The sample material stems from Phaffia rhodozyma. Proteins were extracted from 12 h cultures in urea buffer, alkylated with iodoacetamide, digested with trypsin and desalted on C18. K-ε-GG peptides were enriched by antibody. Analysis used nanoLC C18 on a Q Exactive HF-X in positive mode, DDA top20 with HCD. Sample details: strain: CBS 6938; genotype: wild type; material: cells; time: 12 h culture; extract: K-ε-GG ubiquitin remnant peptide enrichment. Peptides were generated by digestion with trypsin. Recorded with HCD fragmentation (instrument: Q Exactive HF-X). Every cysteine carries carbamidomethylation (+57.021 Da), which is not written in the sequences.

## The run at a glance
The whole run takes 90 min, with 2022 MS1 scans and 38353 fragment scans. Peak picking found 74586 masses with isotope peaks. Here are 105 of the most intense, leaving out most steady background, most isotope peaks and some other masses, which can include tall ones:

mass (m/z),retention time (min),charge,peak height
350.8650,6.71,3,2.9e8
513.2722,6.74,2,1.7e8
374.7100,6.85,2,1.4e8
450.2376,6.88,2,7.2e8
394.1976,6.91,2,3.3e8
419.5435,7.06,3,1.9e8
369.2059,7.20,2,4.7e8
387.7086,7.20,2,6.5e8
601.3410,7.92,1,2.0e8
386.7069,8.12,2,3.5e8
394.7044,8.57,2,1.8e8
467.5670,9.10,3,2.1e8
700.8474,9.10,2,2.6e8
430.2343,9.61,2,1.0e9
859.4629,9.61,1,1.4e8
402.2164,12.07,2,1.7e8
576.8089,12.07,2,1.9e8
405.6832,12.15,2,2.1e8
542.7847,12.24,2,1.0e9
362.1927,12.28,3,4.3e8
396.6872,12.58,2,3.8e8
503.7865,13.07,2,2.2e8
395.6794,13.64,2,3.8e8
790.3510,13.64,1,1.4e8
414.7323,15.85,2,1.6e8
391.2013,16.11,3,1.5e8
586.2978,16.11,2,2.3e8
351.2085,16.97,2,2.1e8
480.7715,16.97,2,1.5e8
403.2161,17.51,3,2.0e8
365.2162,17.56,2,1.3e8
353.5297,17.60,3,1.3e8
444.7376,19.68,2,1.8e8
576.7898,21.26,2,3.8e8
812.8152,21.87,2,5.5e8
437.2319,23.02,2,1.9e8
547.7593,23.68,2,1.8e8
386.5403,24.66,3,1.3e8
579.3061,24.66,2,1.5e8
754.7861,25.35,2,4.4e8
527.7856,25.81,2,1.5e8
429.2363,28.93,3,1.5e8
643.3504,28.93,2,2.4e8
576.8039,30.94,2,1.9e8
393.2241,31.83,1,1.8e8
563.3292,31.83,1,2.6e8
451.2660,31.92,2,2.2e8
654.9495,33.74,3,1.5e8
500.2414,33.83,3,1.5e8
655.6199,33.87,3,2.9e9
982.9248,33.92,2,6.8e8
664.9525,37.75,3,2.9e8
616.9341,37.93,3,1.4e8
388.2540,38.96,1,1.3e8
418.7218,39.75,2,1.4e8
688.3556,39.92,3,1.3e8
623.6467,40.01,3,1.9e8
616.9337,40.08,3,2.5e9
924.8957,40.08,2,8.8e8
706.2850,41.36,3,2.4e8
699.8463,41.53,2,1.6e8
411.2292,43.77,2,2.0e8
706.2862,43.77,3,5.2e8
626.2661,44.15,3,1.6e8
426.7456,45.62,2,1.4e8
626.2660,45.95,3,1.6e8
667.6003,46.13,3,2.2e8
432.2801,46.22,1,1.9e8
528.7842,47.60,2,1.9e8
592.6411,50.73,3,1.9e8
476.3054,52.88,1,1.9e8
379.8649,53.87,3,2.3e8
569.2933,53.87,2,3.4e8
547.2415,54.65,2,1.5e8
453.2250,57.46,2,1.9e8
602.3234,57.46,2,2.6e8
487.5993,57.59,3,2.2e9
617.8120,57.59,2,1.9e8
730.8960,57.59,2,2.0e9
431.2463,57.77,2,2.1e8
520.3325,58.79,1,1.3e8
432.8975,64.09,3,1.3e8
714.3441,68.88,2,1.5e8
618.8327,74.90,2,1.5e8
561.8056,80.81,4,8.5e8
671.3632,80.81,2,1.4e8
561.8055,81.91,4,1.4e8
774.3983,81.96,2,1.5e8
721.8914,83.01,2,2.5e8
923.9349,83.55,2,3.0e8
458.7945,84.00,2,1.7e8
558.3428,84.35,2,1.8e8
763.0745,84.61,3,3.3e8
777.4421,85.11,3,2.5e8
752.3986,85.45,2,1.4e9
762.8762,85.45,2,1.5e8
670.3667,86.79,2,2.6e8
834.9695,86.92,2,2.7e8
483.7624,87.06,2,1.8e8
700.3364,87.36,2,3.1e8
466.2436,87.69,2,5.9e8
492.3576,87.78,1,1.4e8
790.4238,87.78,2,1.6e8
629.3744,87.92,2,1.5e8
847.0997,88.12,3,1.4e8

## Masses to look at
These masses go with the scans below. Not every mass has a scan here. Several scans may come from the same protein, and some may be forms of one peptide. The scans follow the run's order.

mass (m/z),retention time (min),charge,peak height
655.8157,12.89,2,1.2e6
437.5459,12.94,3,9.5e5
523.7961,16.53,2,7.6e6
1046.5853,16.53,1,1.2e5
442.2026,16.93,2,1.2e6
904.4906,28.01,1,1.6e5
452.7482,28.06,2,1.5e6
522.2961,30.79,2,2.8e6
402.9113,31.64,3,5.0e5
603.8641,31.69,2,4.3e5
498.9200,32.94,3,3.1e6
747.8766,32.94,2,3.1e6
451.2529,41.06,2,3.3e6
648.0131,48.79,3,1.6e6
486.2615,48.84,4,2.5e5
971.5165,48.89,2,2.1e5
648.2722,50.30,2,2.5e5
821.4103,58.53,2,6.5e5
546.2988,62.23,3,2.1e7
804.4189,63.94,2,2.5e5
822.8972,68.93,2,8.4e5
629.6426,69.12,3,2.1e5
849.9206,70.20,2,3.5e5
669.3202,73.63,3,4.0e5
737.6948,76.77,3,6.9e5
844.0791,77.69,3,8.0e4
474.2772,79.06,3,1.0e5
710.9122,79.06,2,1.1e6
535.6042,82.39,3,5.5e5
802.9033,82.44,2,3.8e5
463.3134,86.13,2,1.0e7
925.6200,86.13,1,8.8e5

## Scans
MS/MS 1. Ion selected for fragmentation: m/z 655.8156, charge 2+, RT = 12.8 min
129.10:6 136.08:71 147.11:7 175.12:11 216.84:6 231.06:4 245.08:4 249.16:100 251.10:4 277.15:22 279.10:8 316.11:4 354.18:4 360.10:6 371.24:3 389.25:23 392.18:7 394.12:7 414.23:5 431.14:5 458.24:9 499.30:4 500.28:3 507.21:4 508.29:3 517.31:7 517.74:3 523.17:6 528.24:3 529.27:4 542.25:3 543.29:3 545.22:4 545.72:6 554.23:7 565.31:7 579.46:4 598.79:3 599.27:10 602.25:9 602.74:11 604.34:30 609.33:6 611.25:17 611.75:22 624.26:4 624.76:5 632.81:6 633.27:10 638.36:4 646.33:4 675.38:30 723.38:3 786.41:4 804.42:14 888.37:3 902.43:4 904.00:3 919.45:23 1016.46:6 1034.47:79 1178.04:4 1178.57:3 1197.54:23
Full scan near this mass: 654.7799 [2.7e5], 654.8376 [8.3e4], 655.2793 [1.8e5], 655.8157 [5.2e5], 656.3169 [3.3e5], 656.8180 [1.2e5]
Labelled peaks:
147.11 y(1)+
389.25 y(2)+
517.31 y(3)+
604.34 y(4)+
675.38 y(5)+
804.42 y(6)+
919.45 y(7)+
1034.47 y(8)+
517.74 y(8)++
1197.54 y(9)+
599.27 y(9)++
277.15 b(2)+
392.18 b(3)+
507.21 b(4)+
129.10 y(1)-H2O+
371.24 y(2)-H2O+
499.30 y(3)-H2O+
500.28 y(3)-NH3+
786.41 y(6)-H2O+
902.43 y(7)-NH3+
1016.46 y(8)-H2O+
249.16 a(2)+
231.06 int DD
245.08 int DE
251.10 int YD-CO
279.10 int YD
316.11 int DEA
360.10 int DDE
394.12 int YDD
431.14 int DDEA
458.24 int SQK(gg)
523.17 int YDDE
529.27 int ASQK(gg)
136.08 immonium Y
Leading candidate: IYDDEASQK(gg)K
Estimated probability: 0.99
Source protein: 40S ribosomal protein S24 (A0A0F7SHV2, Phaffia rhodozyma)

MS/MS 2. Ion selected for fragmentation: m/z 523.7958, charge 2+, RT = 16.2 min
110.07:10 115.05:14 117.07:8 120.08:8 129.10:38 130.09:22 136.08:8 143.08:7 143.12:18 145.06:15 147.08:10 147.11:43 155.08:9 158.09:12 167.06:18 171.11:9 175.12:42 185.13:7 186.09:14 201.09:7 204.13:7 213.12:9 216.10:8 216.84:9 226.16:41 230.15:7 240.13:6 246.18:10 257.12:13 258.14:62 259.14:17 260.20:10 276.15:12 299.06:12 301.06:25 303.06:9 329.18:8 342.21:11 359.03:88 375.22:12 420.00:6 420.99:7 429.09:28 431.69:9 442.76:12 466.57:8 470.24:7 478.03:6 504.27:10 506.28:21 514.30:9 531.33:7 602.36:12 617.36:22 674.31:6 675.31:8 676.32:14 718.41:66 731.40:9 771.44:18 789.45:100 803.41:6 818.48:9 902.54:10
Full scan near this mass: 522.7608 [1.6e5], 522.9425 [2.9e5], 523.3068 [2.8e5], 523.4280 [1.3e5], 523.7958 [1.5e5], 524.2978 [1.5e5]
Labelled peaks:
147.11 y(1)+
276.15 y(2)+
375.22 y(3)+
617.36 y(4)+
718.41 y(5)+
789.45 y(6)+
902.54 y(7)+
145.06 b(2)+
258.14 b(3)+
329.18 b(4)+
771.44 b(7)+
129.10 y(1)-H2O+
130.09 y(1)-NH3+
442.76 y(7)-H2O++
240.13 b(3)-H2O+
117.07 a(2)+
230.15 a(3)+
514.30 int ATK(gg)V
Leading candidate: SGLATK(gg)VEK
Estimated probability: 0.99
Source protein: 40S ribosomal protein S24 (A0A0F7SHV2, Phaffia rhodozyma)

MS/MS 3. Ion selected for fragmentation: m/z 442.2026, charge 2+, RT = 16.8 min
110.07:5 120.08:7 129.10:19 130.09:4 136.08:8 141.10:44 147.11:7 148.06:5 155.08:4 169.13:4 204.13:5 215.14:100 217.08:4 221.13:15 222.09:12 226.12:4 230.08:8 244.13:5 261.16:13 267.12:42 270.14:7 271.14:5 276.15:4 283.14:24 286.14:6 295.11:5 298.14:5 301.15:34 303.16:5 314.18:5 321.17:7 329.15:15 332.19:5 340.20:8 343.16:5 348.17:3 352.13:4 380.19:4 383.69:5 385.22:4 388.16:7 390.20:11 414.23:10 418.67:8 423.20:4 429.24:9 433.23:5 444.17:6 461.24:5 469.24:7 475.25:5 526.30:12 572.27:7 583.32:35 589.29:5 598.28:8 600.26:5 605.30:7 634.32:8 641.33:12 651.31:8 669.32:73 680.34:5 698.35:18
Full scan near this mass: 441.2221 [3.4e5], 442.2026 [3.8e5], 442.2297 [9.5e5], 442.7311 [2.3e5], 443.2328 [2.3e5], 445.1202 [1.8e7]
Labelled peaks:
148.06 y(1)+
390.20 y(2)+
461.24 y(3)+
589.29 y(5)+
295.11 b(2)+
352.13 b(3)+
572.27 y(5)-NH3+
267.12 a(2)+
136.08 immonium Y
Leading candidate: MYGAAK(gg)E
Estimated probability: 0.90
Source protein: Translation initiation factor 3, subunit h (EIF-3h) (A0A0F7SQB4, Phaffia rhodozyma)

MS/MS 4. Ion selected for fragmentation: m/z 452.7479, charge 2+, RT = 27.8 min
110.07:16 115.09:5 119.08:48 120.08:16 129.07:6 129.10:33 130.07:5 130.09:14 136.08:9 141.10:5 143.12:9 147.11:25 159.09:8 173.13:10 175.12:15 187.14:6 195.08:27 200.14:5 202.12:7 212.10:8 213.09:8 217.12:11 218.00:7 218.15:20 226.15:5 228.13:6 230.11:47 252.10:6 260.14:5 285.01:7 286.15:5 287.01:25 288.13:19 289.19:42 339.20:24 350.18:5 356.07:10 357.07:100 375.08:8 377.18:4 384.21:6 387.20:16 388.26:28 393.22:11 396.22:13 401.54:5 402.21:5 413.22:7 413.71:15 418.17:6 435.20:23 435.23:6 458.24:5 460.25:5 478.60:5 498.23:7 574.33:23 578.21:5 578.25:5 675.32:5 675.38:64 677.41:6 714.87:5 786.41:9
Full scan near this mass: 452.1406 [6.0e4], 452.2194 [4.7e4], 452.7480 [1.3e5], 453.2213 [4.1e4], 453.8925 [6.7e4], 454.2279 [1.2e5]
Labelled peaks:
147.11 y(1)+
218.15 y(2)+
289.19 y(3)+
388.26 y(4)+
574.33 y(5)+
675.38 y(6)+
230.11 b(2)+
129.10 y(1)-H2O+
130.09 y(1)-NH3+
200.14 y(2)-H2O+
786.41 y(7)-NH3+
393.22 y(7)-H2O++
212.10 b(2)-H2O+
213.09 b(2)-NH3+
202.12 a(2)+
387.20 int TWV
458.24 int TWVA
159.09 immonium W
Leading candidate: TQTWVAAK
Estimated probability: 0.99
Source protein: protein-histidine N-methyltransferase (A0A0F7SX07, Phaffia rhodozyma)

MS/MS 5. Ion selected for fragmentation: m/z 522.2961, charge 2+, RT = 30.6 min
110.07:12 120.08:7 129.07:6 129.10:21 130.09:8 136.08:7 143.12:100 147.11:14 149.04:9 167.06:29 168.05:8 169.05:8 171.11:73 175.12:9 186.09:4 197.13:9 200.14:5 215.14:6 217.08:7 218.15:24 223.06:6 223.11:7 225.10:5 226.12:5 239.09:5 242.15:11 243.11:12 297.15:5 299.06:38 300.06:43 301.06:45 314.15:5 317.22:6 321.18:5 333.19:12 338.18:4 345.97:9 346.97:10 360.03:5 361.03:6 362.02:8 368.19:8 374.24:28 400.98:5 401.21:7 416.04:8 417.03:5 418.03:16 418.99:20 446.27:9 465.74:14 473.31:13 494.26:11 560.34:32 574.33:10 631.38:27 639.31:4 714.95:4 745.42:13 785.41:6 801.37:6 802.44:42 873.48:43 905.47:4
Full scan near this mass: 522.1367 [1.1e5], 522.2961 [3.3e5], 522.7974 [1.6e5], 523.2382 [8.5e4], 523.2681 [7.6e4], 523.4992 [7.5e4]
Labelled peaks:
147.11 y(1)+
218.15 y(2)+
317.22 y(3)+
374.24 y(4)+
473.31 y(5)+
560.34 y(6)+
631.38 y(7)+
745.42 y(8)+
802.44 y(9)+
873.48 y(10)+
171.11 b(2)+
242.15 b(3)+
129.10 y(1)-H2O+
130.09 y(1)-NH3+
200.14 y(2)-H2O+
785.41 y(9)-NH3+
143.12 a(2)+
129.07 int AG
186.09 int NA
243.11 int AGN
314.15 int AGNA
Leading candidate: GLAGNASVGVAK
Estimated probability: 0.99
Source protein: Translation initiation factor 3, subunit h (EIF-3h) (A0A0F7SQB4, Phaffia rhodozyma)

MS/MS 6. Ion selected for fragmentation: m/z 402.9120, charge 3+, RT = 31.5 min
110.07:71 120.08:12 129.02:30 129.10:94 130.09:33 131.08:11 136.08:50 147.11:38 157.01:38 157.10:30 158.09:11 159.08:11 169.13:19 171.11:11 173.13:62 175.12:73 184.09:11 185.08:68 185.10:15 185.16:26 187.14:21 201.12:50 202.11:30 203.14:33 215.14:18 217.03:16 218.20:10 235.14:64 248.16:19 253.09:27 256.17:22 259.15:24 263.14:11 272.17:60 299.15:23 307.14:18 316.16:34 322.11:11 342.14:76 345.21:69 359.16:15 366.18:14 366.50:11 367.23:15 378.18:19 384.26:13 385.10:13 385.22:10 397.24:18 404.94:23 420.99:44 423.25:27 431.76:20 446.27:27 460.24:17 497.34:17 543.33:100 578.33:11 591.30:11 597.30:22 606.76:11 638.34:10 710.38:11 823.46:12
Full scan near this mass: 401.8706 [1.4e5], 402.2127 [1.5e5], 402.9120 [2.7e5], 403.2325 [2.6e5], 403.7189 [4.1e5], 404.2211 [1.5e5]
Labelled peaks:
147.11 y(1)+
248.16 y(2)+
345.21 y(3)+
460.24 y(4)+
597.30 y(5)+
299.15 y(5)++
710.38 y(6)+
823.46 y(7)+
384.26 b(4)+
497.34 b(5)+
431.76 b(8)++
129.10 y(1)-H2O+
130.09 y(1)-NH3+
367.23 b(4)-NH3+
423.25 b(8)-NH3++
397.24 p-NH3+++
256.17 int GVV
366.18 int LHD
110.07 immonium H
Leading candidate: KGVVLLHDPTK
Estimated probability: 0.99
Source protein: Translation initiation factor 3, subunit h (EIF-3h) (A0A0F7SQB4, Phaffia rhodozyma)

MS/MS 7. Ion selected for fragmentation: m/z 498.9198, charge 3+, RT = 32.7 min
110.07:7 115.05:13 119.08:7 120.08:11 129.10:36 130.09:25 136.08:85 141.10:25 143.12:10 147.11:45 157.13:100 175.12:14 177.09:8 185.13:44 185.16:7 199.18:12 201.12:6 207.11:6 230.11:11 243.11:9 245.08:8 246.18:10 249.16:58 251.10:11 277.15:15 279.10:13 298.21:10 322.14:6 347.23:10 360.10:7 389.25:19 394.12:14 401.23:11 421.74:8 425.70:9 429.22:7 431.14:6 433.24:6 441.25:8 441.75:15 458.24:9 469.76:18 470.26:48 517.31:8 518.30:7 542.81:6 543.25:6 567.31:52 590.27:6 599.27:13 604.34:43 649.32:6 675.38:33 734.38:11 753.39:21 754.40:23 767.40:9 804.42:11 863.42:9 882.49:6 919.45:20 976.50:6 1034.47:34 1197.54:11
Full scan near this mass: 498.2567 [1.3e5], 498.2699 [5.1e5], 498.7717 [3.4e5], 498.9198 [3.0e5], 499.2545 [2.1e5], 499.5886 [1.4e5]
Relative to scan 1, the neutral mass is about 184.12 Da heavier. Recurring here: that scan's y(3)+, y(4)+, y(5)+, y(6)+, y(7)+, y(8)+, y(9)+ and y(9)++.
Labelled peaks:
147.11 y(1)+
389.25 y(2)+
517.31 y(3)+
604.34 y(4)+
675.38 y(5)+
804.42 y(6)+
919.45 y(7)+
1034.47 y(8)+
1197.54 y(9)+
599.27 y(9)++
185.13 b(2)+
298.21 b(3)+
129.10 y(1)-H2O+
130.09 y(1)-NH3+
590.27 y(9)-H2O++
157.13 a(2)+
245.08 int DE
249.16 int IY-CO
251.10 int YD-CO
277.15 int IY
279.10 int YD
360.10 int DDE
394.12 int YDD
431.14 int DDEA
458.24 int SQK(gg)
136.08 immonium Y
Leading candidate: ALIYDDEASQK(gg)K
Estimated probability: 0.99
Source protein: 40S ribosomal protein S24 (A0A0F7SHV2, Phaffia rhodozyma)

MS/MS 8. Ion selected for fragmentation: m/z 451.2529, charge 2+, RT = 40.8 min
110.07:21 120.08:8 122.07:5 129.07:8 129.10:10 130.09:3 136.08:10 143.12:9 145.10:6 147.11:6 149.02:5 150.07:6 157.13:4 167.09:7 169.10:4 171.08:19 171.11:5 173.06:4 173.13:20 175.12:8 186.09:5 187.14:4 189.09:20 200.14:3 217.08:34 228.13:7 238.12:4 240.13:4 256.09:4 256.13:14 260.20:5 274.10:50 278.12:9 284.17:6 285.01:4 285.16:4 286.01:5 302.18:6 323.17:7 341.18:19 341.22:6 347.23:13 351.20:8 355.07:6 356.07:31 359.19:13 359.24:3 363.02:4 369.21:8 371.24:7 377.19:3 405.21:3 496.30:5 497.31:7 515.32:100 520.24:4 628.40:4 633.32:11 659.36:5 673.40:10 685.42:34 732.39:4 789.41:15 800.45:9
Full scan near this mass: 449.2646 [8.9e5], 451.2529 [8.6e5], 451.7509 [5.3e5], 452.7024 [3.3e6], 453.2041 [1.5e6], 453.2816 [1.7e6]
Labelled peaks:
147.11 y(1)+
260.20 y(2)+
347.23 y(3)+
515.32 y(5)+
628.40 y(6)+
685.42 y(7)+
800.45 y(8)+
217.08 b(2)+
274.10 b(3)+
129.10 y(1)-H2O+
130.09 y(1)-NH3+
497.31 y(5)-H2O+
256.09 b(3)-H2O+
189.09 a(2)+
143.12 int GI-CO
169.10 int PA
171.11 int GI
173.06 int DG
238.12 int PAS-H2O
256.13 int PAS
369.21 int IPAS
Leading candidate: TDGIPASLK
Estimated probability: 0.99
Source protein: Translation initiation factor 3, subunit h (EIF-3h) (A0A0F7SQB4, Phaffia rhodozyma)

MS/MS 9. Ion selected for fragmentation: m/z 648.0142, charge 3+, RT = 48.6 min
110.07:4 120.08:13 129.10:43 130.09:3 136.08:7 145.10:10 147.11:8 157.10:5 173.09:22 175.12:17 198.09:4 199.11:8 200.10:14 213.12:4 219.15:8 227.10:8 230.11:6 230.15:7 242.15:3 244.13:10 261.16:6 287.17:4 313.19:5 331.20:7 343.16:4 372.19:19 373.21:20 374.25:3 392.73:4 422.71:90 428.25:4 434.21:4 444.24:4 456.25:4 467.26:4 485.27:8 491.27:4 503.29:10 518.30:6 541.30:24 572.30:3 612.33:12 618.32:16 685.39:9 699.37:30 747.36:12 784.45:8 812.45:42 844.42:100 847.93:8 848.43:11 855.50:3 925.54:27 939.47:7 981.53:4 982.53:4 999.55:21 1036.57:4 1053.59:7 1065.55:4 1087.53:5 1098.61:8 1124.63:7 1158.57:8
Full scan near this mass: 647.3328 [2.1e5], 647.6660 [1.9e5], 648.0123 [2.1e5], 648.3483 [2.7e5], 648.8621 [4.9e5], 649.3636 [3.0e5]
Labelled peaks:
175.12 y(1)+
374.25 y(3)+
503.29 y(4)+
618.32 y(5)+
747.36 y(6)+
844.42 y(7)+
422.71 y(7)++
1087.53 y(10)+
1158.57 y(11)+
230.15 b(2)+
444.24 b(4)+
572.30 b(5)+
685.39 b(6)+
784.45 b(7)+
392.73 b(7)++
855.50 b(8)+
428.25 b(8)++
999.55 b(10)+
1098.61 b(11)+
848.43 y(16)-NH3++
213.12 b(2)-NH3+
981.53 b(10)-H2O+
491.27 b(10)-H2O++
541.30 b(11)-NH3++
129.10 int GV-CO
157.10 int GV
199.11 int PE-CO
227.10 int PE
242.15 int QL
343.16 int VDQ
456.25 int VDQL
982.53 b(10)-H2O+ iso1
Leading candidate: TKVDQLVASGVPEDEAKR
Estimated probability: 0.98
Source protein: Translation initiation factor 3, subunit h (EIF-3h) (A0A0F7SQB4, Phaffia rhodozyma)
Probable second peptide in the scan: TAAQILSAPAPEK (2+), giving y(1)+ 147.11, b(2)+ 173.09, b(3)+ 244.13, b(4)+ 372.19, y(3)+ 373.21, b(5)+ 485.27, y(6)+ 612.33, y(7)+ 699.37, y(8)+ 812.45, y(9)+ 925.54, y(10)+ 1053.59, y(11)+ 1124.63

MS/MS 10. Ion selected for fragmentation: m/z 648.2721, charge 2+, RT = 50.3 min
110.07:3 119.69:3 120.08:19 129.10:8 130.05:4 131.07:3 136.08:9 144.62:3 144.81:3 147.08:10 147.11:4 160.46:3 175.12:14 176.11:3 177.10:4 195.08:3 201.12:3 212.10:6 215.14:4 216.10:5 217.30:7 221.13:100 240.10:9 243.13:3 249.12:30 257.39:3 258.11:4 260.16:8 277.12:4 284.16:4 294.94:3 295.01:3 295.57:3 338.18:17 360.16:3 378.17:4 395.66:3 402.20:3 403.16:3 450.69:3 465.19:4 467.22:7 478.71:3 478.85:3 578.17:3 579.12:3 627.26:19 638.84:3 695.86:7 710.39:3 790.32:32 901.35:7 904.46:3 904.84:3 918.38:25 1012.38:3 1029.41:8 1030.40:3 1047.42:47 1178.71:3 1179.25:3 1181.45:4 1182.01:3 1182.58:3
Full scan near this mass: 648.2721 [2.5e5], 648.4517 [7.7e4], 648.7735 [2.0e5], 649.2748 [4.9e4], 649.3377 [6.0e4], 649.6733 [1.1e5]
Labelled peaks:
175.12 y(1)+
338.18 y(2)+
467.22 y(3)+
627.26 y(4)+
790.32 y(5)+
395.66 y(5)++
918.38 y(6)+
1047.42 y(7)+
249.12 b(2)+
378.17 b(3)+
901.35 y(6)-NH3+
450.69 y(6)-H2O++
1029.41 y(7)-H2O+
360.16 b(3)-H2O+
221.13 a(2)+
240.10 int EQ-H2O
258.11 int EQ
277.12 int FE
120.08 immonium F
136.08 immonium Y
Leading candidate: TFEQYCEYR
Estimated probability: 0.99
Source protein: Dynein heavy chain, cytoplasmic (A0A0F7SU36, Phaffia rhodozyma)

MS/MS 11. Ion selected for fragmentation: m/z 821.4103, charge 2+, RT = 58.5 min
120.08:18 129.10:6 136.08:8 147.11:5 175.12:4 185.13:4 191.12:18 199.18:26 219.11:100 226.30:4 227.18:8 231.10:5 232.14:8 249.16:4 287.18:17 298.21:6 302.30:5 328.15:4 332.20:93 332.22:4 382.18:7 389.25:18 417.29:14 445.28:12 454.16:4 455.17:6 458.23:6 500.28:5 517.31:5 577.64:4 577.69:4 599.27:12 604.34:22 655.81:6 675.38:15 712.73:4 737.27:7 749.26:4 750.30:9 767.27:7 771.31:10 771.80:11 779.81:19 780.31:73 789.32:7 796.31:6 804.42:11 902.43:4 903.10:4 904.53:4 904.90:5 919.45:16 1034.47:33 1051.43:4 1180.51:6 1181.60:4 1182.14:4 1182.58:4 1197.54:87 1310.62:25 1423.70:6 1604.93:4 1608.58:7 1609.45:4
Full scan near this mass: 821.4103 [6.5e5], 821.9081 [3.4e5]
Against scan 7, this peptide measures about 147.07 Da heavier. The peaks in common include that scan's y(3)+, y(4)+, y(5)+, y(6)+, y(7)+, y(8)+, y(9)+ and y(9)++. Moved by the same mass: that scan's b(2)+ to 332.20 (b(3)+ here), b(3)+ to 445.28 (b(4)+ here).
Labelled peaks:
147.11 y(1)+
389.25 y(2)+
517.31 y(3)+
604.34 y(4)+
675.38 y(5)+
804.42 y(6)+
919.45 y(7)+
1034.47 y(8)+
1197.54 y(9)+
599.27 y(9)++
1310.62 y(10)+
655.81 y(10)++
1423.70 y(11)+
219.11 b(2)+
332.20 b(3)+
445.28 b(4)+
129.10 y(1)-H2O+
500.28 y(3)-NH3+
1180.51 y(9)-NH3+
191.12 a(2)+
417.29 a(4)+
185.13 int AL
199.18 int LI-CO
227.18 int LI
298.21 int ALI
458.23 int SQK(gg)
120.08 immonium F
136.08 immonium Y
Leading candidate: FALIYDDEASQK(gg)K
Estimated probability: 0.99
Source protein: 40S ribosomal protein S24 (A0A0F7SHV2, Phaffia rhodozyma)

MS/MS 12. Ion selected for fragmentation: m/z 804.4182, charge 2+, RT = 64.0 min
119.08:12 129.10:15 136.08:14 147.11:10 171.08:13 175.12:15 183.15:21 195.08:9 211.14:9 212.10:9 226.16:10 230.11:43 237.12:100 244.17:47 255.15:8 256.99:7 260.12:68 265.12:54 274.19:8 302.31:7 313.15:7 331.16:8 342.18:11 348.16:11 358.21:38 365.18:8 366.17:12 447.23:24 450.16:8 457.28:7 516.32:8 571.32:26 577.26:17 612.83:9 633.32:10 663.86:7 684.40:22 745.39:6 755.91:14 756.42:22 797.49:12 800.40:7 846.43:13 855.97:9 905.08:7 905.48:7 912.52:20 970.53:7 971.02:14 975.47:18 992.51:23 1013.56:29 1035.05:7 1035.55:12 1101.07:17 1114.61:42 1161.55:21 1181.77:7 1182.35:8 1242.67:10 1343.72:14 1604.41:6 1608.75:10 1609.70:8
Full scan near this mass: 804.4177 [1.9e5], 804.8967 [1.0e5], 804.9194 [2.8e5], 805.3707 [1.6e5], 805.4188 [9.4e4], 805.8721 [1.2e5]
Labelled peaks:
147.11 y(1)+
244.17 y(2)+
358.21 y(3)+
457.28 y(4)+
571.32 y(5)+
684.40 y(6)+
797.49 y(7)+
912.52 y(8)+
1013.56 y(9)+
1114.61 y(10)+
1242.67 y(11)+
1343.72 y(12)+
265.12 b(2)+
366.17 b(3)+
129.10 y(1)-H2O+
226.16 y(2)-H2O+
612.83 y(11)-H2O++
745.39 y(13)-NH3++
348.16 b(3)-H2O+
577.26 b(5)-H2O+
237.12 a(2)+
212.10 int NP
230.11 int TQ
313.15 int TQT-H2O
331.16 int TQT
136.08 immonium Y
Leading candidate: TYTQTTDLINVNPK
Estimated probability: 0.99
Source protein: Dynein heavy chain, cytoplasmic (A0A0F7SU36, Phaffia rhodozyma)

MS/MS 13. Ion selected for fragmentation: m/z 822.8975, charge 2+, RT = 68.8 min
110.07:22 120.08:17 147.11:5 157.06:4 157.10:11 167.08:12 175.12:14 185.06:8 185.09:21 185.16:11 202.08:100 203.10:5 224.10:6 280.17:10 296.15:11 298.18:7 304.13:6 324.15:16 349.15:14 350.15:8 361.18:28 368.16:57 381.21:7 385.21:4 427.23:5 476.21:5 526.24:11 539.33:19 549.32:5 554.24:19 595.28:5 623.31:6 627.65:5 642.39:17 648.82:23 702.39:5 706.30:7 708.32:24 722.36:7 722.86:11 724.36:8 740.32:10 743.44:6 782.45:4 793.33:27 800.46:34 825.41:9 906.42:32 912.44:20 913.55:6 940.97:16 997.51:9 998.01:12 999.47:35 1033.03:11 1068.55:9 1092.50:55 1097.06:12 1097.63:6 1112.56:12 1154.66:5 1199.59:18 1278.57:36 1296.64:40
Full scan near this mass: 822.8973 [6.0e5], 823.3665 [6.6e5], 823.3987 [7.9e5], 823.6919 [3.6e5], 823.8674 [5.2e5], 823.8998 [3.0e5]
Labelled peaks:
147.11 y(1)+
381.21 y(3)+
623.31 y(5)+
724.36 y(6)+
825.41 y(7)+
912.44 y(8)+
999.47 y(9)+
1112.56 y(10)+
1199.59 y(11)+
1296.64 y(12)+
648.82 y(12)++
722.36 y(13)++
202.08 b(2)+
349.15 b(3)+
185.06 b(2)-NH3+
280.17 int PSL-H2O
298.18 int PSL
385.21 int PSLS
120.08 immonium F
722.86 y(13)++ iso1
Leading candidate: SNFPSLSSTTNQSFK
Estimated probability: 0.99
Source protein: Mitochondrial substrate/solute carrier (A0A0F7SW31, Phaffia rhodozyma)
Probable second peptide in the scan: TTASPHPNPHGARPTLSTGLAAGPSLGTPSLVAR (4+), giving y(1)+ 175.12, b(2)+ 203.10, b(6)+ 595.28, y(6)+ 642.39, y(7)+ 743.44, y(8)+ 800.46, y(9)+ 913.55, y(11)+ 1097.63, y(12)+ 1154.66

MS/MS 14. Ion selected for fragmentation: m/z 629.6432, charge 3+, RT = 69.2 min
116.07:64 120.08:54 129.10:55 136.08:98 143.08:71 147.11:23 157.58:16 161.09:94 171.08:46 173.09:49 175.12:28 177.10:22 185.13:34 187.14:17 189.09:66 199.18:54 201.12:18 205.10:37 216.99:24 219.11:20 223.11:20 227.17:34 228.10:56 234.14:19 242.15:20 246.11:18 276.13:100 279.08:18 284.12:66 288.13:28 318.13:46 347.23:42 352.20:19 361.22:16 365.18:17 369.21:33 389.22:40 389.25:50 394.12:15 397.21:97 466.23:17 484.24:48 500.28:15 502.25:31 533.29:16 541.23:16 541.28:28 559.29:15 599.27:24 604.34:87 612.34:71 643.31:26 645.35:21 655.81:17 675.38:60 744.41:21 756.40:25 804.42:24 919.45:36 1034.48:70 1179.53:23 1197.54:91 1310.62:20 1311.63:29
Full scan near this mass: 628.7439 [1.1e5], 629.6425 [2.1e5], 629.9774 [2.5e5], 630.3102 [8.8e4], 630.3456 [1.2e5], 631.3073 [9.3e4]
Compared with scan 11, the neutral mass is about 245.10 Da heavier. Shared peaks include scan 11's y(5)+, y(6)+, y(7)+, y(8)+, y(9)+, y(9)++, y(10)+ and y(10)++.
Labelled peaks:
147.11 y(1)+
389.25 y(2)+
604.34 y(4)+
675.38 y(5)+
804.42 y(6)+
919.45 y(7)+
1034.48 y(8)+
1197.54 y(9)+
599.27 y(9)++
1310.62 y(10)+
655.81 y(10)++
189.09 b(2)+
246.11 b(3)+
129.10 y(1)-H2O+
500.28 y(3)-NH3+
1179.53 y(9)-H2O+
171.08 b(2)-H2O+
228.10 b(3)-H2O+
559.29 b(6)-H2O+
161.09 a(2)+
276.13 int GFA
389.22 int GFAL
394.12 int YDD
120.08 immonium F
136.08 immonium Y
1311.63 y(10)+ iso1
Leading candidate: STGFALIYDDEASQK(gg)K
Estimated probability: 0.99
Source protein: 40S ribosomal protein S24 (A0A0F7SHV2, Phaffia rhodozyma)

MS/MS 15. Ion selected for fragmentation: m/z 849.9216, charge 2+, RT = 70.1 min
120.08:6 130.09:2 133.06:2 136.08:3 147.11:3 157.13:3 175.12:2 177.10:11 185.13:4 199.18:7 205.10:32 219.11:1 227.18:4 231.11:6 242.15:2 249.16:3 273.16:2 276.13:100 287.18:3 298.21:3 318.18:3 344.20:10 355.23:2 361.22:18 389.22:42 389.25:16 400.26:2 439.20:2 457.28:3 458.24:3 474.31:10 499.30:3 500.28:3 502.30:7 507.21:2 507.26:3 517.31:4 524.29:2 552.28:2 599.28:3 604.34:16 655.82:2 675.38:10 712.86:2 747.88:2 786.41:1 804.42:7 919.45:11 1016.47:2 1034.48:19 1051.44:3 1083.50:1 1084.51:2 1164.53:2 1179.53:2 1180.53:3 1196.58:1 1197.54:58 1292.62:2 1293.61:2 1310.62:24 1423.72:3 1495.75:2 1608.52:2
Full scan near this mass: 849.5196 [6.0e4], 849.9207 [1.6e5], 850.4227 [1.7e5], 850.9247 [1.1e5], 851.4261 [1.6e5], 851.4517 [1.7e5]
Relative to scan 11, this peptide measures about 57.02 Da heavier. Recurring here: that scan's y(5)+, y(6)+, y(7)+, y(8)+, y(9)+, y(9)++, y(10)+ and y(10)++. Moved by the same mass: that scan's b(2)+ to 276.13 (b(3)+ here), b(3)+ to 389.22 (b(4)+ here), b(4)+ to 502.30 (b(5)+ here).
Labelled peaks:
147.11 y(1)+
389.25 y(2)+
517.31 y(3)+
604.34 y(4)+
675.38 y(5)+
804.42 y(6)+
919.45 y(7)+
1034.48 y(8)+
1197.54 y(9)+
599.28 y(9)++
1310.62 y(10)+
655.82 y(10)++
747.88 y(12)++
205.10 b(2)+
276.13 b(3)+
389.22 b(4)+
502.30 b(5)+
130.09 y(1)-NH3+
499.30 y(3)-H2O+
500.28 y(3)-NH3+
786.41 y(6)-H2O+
1016.47 y(8)-H2O+
1179.53 y(9)-H2O+
1292.62 y(10)-H2O+
1164.53 b(11)-H2O+
177.10 a(2)+
361.22 a(4)+
474.31 a(5)+
157.13 int AL-CO
185.13 int AL
199.18 int LI-CO
219.11 int FA
227.18 int LI
298.21 int ALI
458.24 int SQK(gg)
507.21 int IYDD
120.08 immonium F
136.08 immonium Y
1293.61 y(10)-H2O+ iso1
Leading candidate: GFALIYDDEASQK(gg)K
Estimated probability: 0.99
Source protein: 40S ribosomal protein S24 (A0A0F7SHV2, Phaffia rhodozyma)

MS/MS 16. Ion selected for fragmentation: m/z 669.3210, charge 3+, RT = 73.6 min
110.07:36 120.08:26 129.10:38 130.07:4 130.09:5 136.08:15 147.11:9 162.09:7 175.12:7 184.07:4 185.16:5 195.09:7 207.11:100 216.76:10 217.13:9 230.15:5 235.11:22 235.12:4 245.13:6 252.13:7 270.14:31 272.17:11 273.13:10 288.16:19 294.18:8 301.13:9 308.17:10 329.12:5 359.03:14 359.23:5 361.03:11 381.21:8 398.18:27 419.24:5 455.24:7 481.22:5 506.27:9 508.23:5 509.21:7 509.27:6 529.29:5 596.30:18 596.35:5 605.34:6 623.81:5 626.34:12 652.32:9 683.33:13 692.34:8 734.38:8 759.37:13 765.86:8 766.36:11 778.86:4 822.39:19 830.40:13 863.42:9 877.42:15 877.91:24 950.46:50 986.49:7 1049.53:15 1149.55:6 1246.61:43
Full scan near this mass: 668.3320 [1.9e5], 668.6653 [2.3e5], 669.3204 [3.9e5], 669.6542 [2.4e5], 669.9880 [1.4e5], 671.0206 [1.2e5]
Labelled peaks:
147.11 y(1)+
294.18 y(2)+
381.21 y(3)+
509.27 y(5)+
596.30 y(6)+
759.37 y(7)+
830.40 y(8)+
986.49 y(10)+
1149.55 y(11)+
1246.61 y(12)+
623.81 y(12)++
692.34 y(13)++
822.39 y(15)++
235.11 b(2)+
129.10 y(1)-H2O+
130.09 y(1)-NH3+
683.33 y(13)-H2O++
877.42 y(16)-H2O++
877.91 y(16)-NH3++
207.11 a(2)+
235.12 int HP
273.13 int YH-CO
301.13 int YH
398.18 int PYH
110.07 immonium H
120.08 immonium F
136.08 immonium Y
Leading candidate: SFQPYHPYGVAYSGASFK
Estimated probability: 0.99
Source protein: Predicted membrane protein (A0A0F7SRC6, Phaffia rhodozyma)

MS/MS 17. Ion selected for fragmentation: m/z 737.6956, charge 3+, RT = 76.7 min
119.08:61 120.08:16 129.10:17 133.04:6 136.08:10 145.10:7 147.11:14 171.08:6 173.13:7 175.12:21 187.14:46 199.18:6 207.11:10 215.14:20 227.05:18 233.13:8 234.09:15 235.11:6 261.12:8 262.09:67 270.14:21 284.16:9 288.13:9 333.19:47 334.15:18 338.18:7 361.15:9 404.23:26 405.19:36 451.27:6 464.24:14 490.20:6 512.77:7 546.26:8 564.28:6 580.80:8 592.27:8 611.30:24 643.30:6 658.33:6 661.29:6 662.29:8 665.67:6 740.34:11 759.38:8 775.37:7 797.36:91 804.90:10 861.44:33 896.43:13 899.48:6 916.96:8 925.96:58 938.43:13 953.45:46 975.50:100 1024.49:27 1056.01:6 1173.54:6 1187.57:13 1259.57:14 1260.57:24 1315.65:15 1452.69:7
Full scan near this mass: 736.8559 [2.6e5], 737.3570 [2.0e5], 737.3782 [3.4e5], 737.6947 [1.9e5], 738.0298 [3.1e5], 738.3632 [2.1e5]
Labelled peaks:
175.12 y(1)+
338.18 y(2)+
451.27 y(3)+
611.30 y(4)+
740.34 y(5)+
797.36 y(6)+
896.43 y(7)+
953.45 y(8)+
1024.49 y(9)+
1452.69 y(13)+
804.90 y(14)++
861.44 y(15)++
925.96 y(16)++
975.50 y(17)++
262.09 b(2)+
361.15 b(3)+
490.20 b(4)+
759.38 b(6)+
464.24 b(8)++
512.77 b(9)++
1315.65 b(12)+
658.33 b(12)++
916.96 y(16)-H2O++
234.09 a(2)+
207.11 int YA-CO
233.13 int PY-CO
235.11 int YA
261.12 int PY
133.04 immonium C(cam)
136.08 immonium Y
Leading candidate: TCVEIRPAPYAGVGECLYR
Estimated probability: 0.99
Source protein: Mitochondrial substrate/solute carrier (A0A0F7SW31, Phaffia rhodozyma)

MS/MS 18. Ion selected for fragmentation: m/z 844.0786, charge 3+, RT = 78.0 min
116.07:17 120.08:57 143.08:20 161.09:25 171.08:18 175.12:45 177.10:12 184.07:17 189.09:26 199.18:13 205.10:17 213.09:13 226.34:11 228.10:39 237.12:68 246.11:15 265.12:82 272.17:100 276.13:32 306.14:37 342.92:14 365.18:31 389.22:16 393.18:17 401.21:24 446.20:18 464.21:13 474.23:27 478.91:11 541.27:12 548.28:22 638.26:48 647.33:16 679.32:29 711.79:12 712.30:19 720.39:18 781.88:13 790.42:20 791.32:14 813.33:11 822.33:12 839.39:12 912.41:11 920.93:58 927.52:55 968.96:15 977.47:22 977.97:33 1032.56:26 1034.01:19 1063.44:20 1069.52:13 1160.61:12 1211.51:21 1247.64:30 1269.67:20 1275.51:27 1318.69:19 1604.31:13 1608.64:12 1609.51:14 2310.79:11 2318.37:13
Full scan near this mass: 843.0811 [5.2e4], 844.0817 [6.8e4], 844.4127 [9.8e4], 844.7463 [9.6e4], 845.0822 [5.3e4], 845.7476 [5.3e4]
Labelled peaks: no assignments
Leading candidate: no confident match

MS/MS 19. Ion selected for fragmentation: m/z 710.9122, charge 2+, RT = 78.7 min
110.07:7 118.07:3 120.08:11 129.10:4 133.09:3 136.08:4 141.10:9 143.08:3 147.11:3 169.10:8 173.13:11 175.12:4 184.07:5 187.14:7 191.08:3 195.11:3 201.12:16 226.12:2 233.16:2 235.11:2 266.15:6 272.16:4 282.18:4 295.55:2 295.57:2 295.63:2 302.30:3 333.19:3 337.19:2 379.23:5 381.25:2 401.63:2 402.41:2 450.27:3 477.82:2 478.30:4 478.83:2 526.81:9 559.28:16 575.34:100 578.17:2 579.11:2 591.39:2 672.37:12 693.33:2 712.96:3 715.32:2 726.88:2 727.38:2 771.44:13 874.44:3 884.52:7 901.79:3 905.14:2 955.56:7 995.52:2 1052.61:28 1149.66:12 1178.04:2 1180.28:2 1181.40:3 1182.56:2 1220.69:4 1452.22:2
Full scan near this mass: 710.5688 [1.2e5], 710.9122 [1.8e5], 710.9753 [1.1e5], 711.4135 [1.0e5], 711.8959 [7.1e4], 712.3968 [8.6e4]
Labelled peaks:
175.12 y(1)+
333.19 y(3)+
559.28 y(5)+
672.37 y(6)+
771.44 y(7)+
884.52 y(8)+
955.56 y(9)+
1052.61 y(10)+
526.81 y(10)++
1149.66 y(11)+
575.34 y(11)++
1220.69 y(12)+
201.12 b(2)+
272.16 b(3)+
173.13 a(2)+
141.10 int AP-CO
169.10 int AP
195.11 int PP
266.15 int APP
282.18 int PAL
337.19 int APPA
379.23 int PPAL
381.25 int PALV
478.30 int PPALV
591.39 int PPALVL
Leading candidate: TVAPPALVLPEASR
Estimated probability: 0.99
Source protein: Mitochondrial substrate/solute carrier (A0A0F7SW31, Phaffia rhodozyma)

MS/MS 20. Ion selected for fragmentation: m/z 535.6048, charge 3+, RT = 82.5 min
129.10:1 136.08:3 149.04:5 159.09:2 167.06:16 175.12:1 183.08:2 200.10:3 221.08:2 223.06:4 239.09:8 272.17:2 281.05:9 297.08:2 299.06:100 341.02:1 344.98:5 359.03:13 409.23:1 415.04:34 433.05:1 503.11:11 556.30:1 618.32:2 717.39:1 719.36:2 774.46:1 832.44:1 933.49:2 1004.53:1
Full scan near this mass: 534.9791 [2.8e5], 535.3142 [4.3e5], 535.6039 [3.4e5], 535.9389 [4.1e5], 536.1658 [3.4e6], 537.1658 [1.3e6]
Labelled peaks:
175.12 y(1)+
272.17 y(2)+
409.23 y(3)+
556.30 y(4)+
719.36 y(5)+
832.44 y(6)+
933.49 y(7)+
1004.53 y(8)+
200.10 b(2)+
183.08 b(2)-NH3+
136.08 immonium Y
159.09 immonium W
Leading candidate: AQAGSWATLYFHPR
Estimated probability: 0.90
Source protein: Mitochondrial substrate/solute carrier (A0A0F7SW31, Phaffia rhodozyma)

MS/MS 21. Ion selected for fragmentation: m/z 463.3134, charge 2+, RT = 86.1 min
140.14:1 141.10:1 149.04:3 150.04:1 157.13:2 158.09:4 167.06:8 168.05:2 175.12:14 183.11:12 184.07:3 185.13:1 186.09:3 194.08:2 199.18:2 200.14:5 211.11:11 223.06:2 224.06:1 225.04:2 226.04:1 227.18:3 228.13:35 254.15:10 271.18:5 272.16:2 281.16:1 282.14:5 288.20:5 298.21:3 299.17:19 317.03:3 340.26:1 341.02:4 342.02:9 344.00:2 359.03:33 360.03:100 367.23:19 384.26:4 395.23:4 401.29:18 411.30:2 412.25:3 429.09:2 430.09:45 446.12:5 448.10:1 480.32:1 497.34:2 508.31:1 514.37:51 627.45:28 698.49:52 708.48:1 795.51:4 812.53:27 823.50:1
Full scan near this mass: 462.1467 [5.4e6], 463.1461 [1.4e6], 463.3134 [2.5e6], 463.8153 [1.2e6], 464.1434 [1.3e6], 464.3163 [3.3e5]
Labelled peaks:
175.12 y(1)+
288.20 y(2)+
401.29 y(3)+
514.37 y(4)+
627.45 y(5)+
698.49 y(6)+
812.53 y(7)+
228.13 b(2)+
299.17 b(3)+
412.25 b(4)+
158.09 y(1)-NH3+
384.26 y(3)-NH3+
497.34 y(4)-NH3+
795.51 y(7)-NH3+
211.11 b(2)-NH3+
281.16 b(3)-H2O+
282.14 b(3)-NH3+
395.23 b(4)-NH3+
508.31 b(5)-NH3+
200.14 a(2)+
271.18 a(3)+
157.13 int AL-CO
185.13 int AL
186.09 int NA
199.18 int LL-CO
227.18 int LL
298.21 int ALL
340.26 int LLL
411.30 int ALLL
Leading candidate: LNALLLLR
Estimated probability: 0.99
Source protein: Translation initiation factor 3, subunit h (EIF-3h) (A0A0F7SQB4, Phaffia rhodozyma)

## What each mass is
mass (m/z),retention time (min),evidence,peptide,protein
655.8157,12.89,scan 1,IYDDEASQK(gg)K,40S ribosomal protein S24 (A0A0F7SHV2)
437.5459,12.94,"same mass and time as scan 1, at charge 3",IYDDEASQK(gg)K,40S ribosomal protein S24 (A0A0F7SHV2)
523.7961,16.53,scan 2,SGLATK(gg)VEK,40S ribosomal protein S24 (A0A0F7SHV2)
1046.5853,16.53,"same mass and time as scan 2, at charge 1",SGLATK(gg)VEK,40S ribosomal protein S24 (A0A0F7SHV2)
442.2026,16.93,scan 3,MYGAAK(gg)E,"Translation initiation factor 3, subunit h (EIF-3h) (A0A0F7SQB4)"
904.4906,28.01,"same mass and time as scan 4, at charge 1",TQTWVAAK,protein-histidine N-methyltransferase (A0A0F7SX07)
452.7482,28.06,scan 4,TQTWVAAK,protein-histidine N-methyltransferase (A0A0F7SX07)
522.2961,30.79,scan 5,GLAGNASVGVAK,"Translation initiation factor 3, subunit h (EIF-3h) (A0A0F7SQB4)"
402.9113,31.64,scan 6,KGVVLLHDPTK,"Translation initiation factor 3, subunit h (EIF-3h) (A0A0F7SQB4)"
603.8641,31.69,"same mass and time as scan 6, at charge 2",KGVVLLHDPTK,"Translation initiation factor 3, subunit h (EIF-3h) (A0A0F7SQB4)"
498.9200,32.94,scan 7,ALIYDDEASQK(gg)K,40S ribosomal protein S24 (A0A0F7SHV2)
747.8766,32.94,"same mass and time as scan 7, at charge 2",ALIYDDEASQK(gg)K,40S ribosomal protein S24 (A0A0F7SHV2)
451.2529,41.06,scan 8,TDGIPASLK,"Translation initiation factor 3, subunit h (EIF-3h) (A0A0F7SQB4)"
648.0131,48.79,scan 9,TKVDQLVASGVPEDEAKR,"Translation initiation factor 3, subunit h (EIF-3h) (A0A0F7SQB4)"
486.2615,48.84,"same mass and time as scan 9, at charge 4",TKVDQLVASGVPEDEAKR,"Translation initiation factor 3, subunit h (EIF-3h) (A0A0F7SQB4)"
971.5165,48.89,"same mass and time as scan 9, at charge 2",TKVDQLVASGVPEDEAKR,"Translation initiation factor 3, subunit h (EIF-3h) (A0A0F7SQB4)"
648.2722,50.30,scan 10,TFEQYCEYR,"Dynein heavy chain, cytoplasmic (A0A0F7SU36)"
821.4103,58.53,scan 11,FALIYDDEASQK(gg)K,40S ribosomal protein S24 (A0A0F7SHV2)
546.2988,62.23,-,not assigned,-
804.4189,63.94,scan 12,TYTQTTDLINVNPK,"Dynein heavy chain, cytoplasmic (A0A0F7SU36)"
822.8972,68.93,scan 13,SNFPSLSSTTNQSFK,Mitochondrial substrate/solute carrier (A0A0F7SW31)
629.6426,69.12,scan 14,STGFALIYDDEASQK(gg)K,40S ribosomal protein S24 (A0A0F7SHV2)
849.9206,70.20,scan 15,GFALIYDDEASQK(gg)K,40S ribosomal protein S24 (A0A0F7SHV2)
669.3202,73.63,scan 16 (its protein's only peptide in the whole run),SFQPYHPYGVAYSGASFK,Predicted membrane protein (A0A0F7SRC6) (rests on one peptide)
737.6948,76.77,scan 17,TCVEIRPAPYAGVGECLYR,Mitochondrial substrate/solute carrier (A0A0F7SW31)
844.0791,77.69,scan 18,not assigned,-
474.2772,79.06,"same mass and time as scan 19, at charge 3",TVAPPALVLPEASR,Mitochondrial substrate/solute carrier (A0A0F7SW31)
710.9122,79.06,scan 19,TVAPPALVLPEASR,Mitochondrial substrate/solute carrier (A0A0F7SW31)
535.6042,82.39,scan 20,AQAGSWATLYFHPR,Mitochondrial substrate/solute carrier (A0A0F7SW31)
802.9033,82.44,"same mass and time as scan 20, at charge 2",AQAGSWATLYFHPR,Mitochondrial substrate/solute carrier (A0A0F7SW31)
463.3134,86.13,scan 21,LNALLLLR,"Translation initiation factor 3, subunit h (EIF-3h) (A0A0F7SQB4)"
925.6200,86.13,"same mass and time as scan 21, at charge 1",LNALLLLR,"Translation initiation factor 3, subunit h (EIF-3h) (A0A0F7SQB4)"

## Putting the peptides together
- Scans 1, 2, 7, 11, 14 and 15: 6 peptides of 40S ribosomal protein S24 (A0A0F7SHV2, Phaffia rhodozyma). These scans cover residues 78-93 and 103-111 of its 142 residues.
- Scans 3, 5, 6, 8, 9 and 21: 6 peptides of Translation initiation factor 3, subunit h (EIF-3h) (A0A0F7SQB4, Phaffia rhodozyma). These scans cover residues 41-49, 180-190, 321-338, 349-356 and 364-382 of its 382 residues.
- Scans 10 and 12: 2 peptides of Dynein heavy chain, cytoplasmic (A0A0F7SU36, Phaffia rhodozyma). These scans cover residues 848-861 and 2683-2691 of its 4665 residues.
- Scans 13, 17, 19 and 20: 4 peptides of Mitochondrial substrate/solute carrier (A0A0F7SW31, Phaffia rhodozyma). These scans cover residues 11-39, 305-318 and 396-414 of its 473 residues.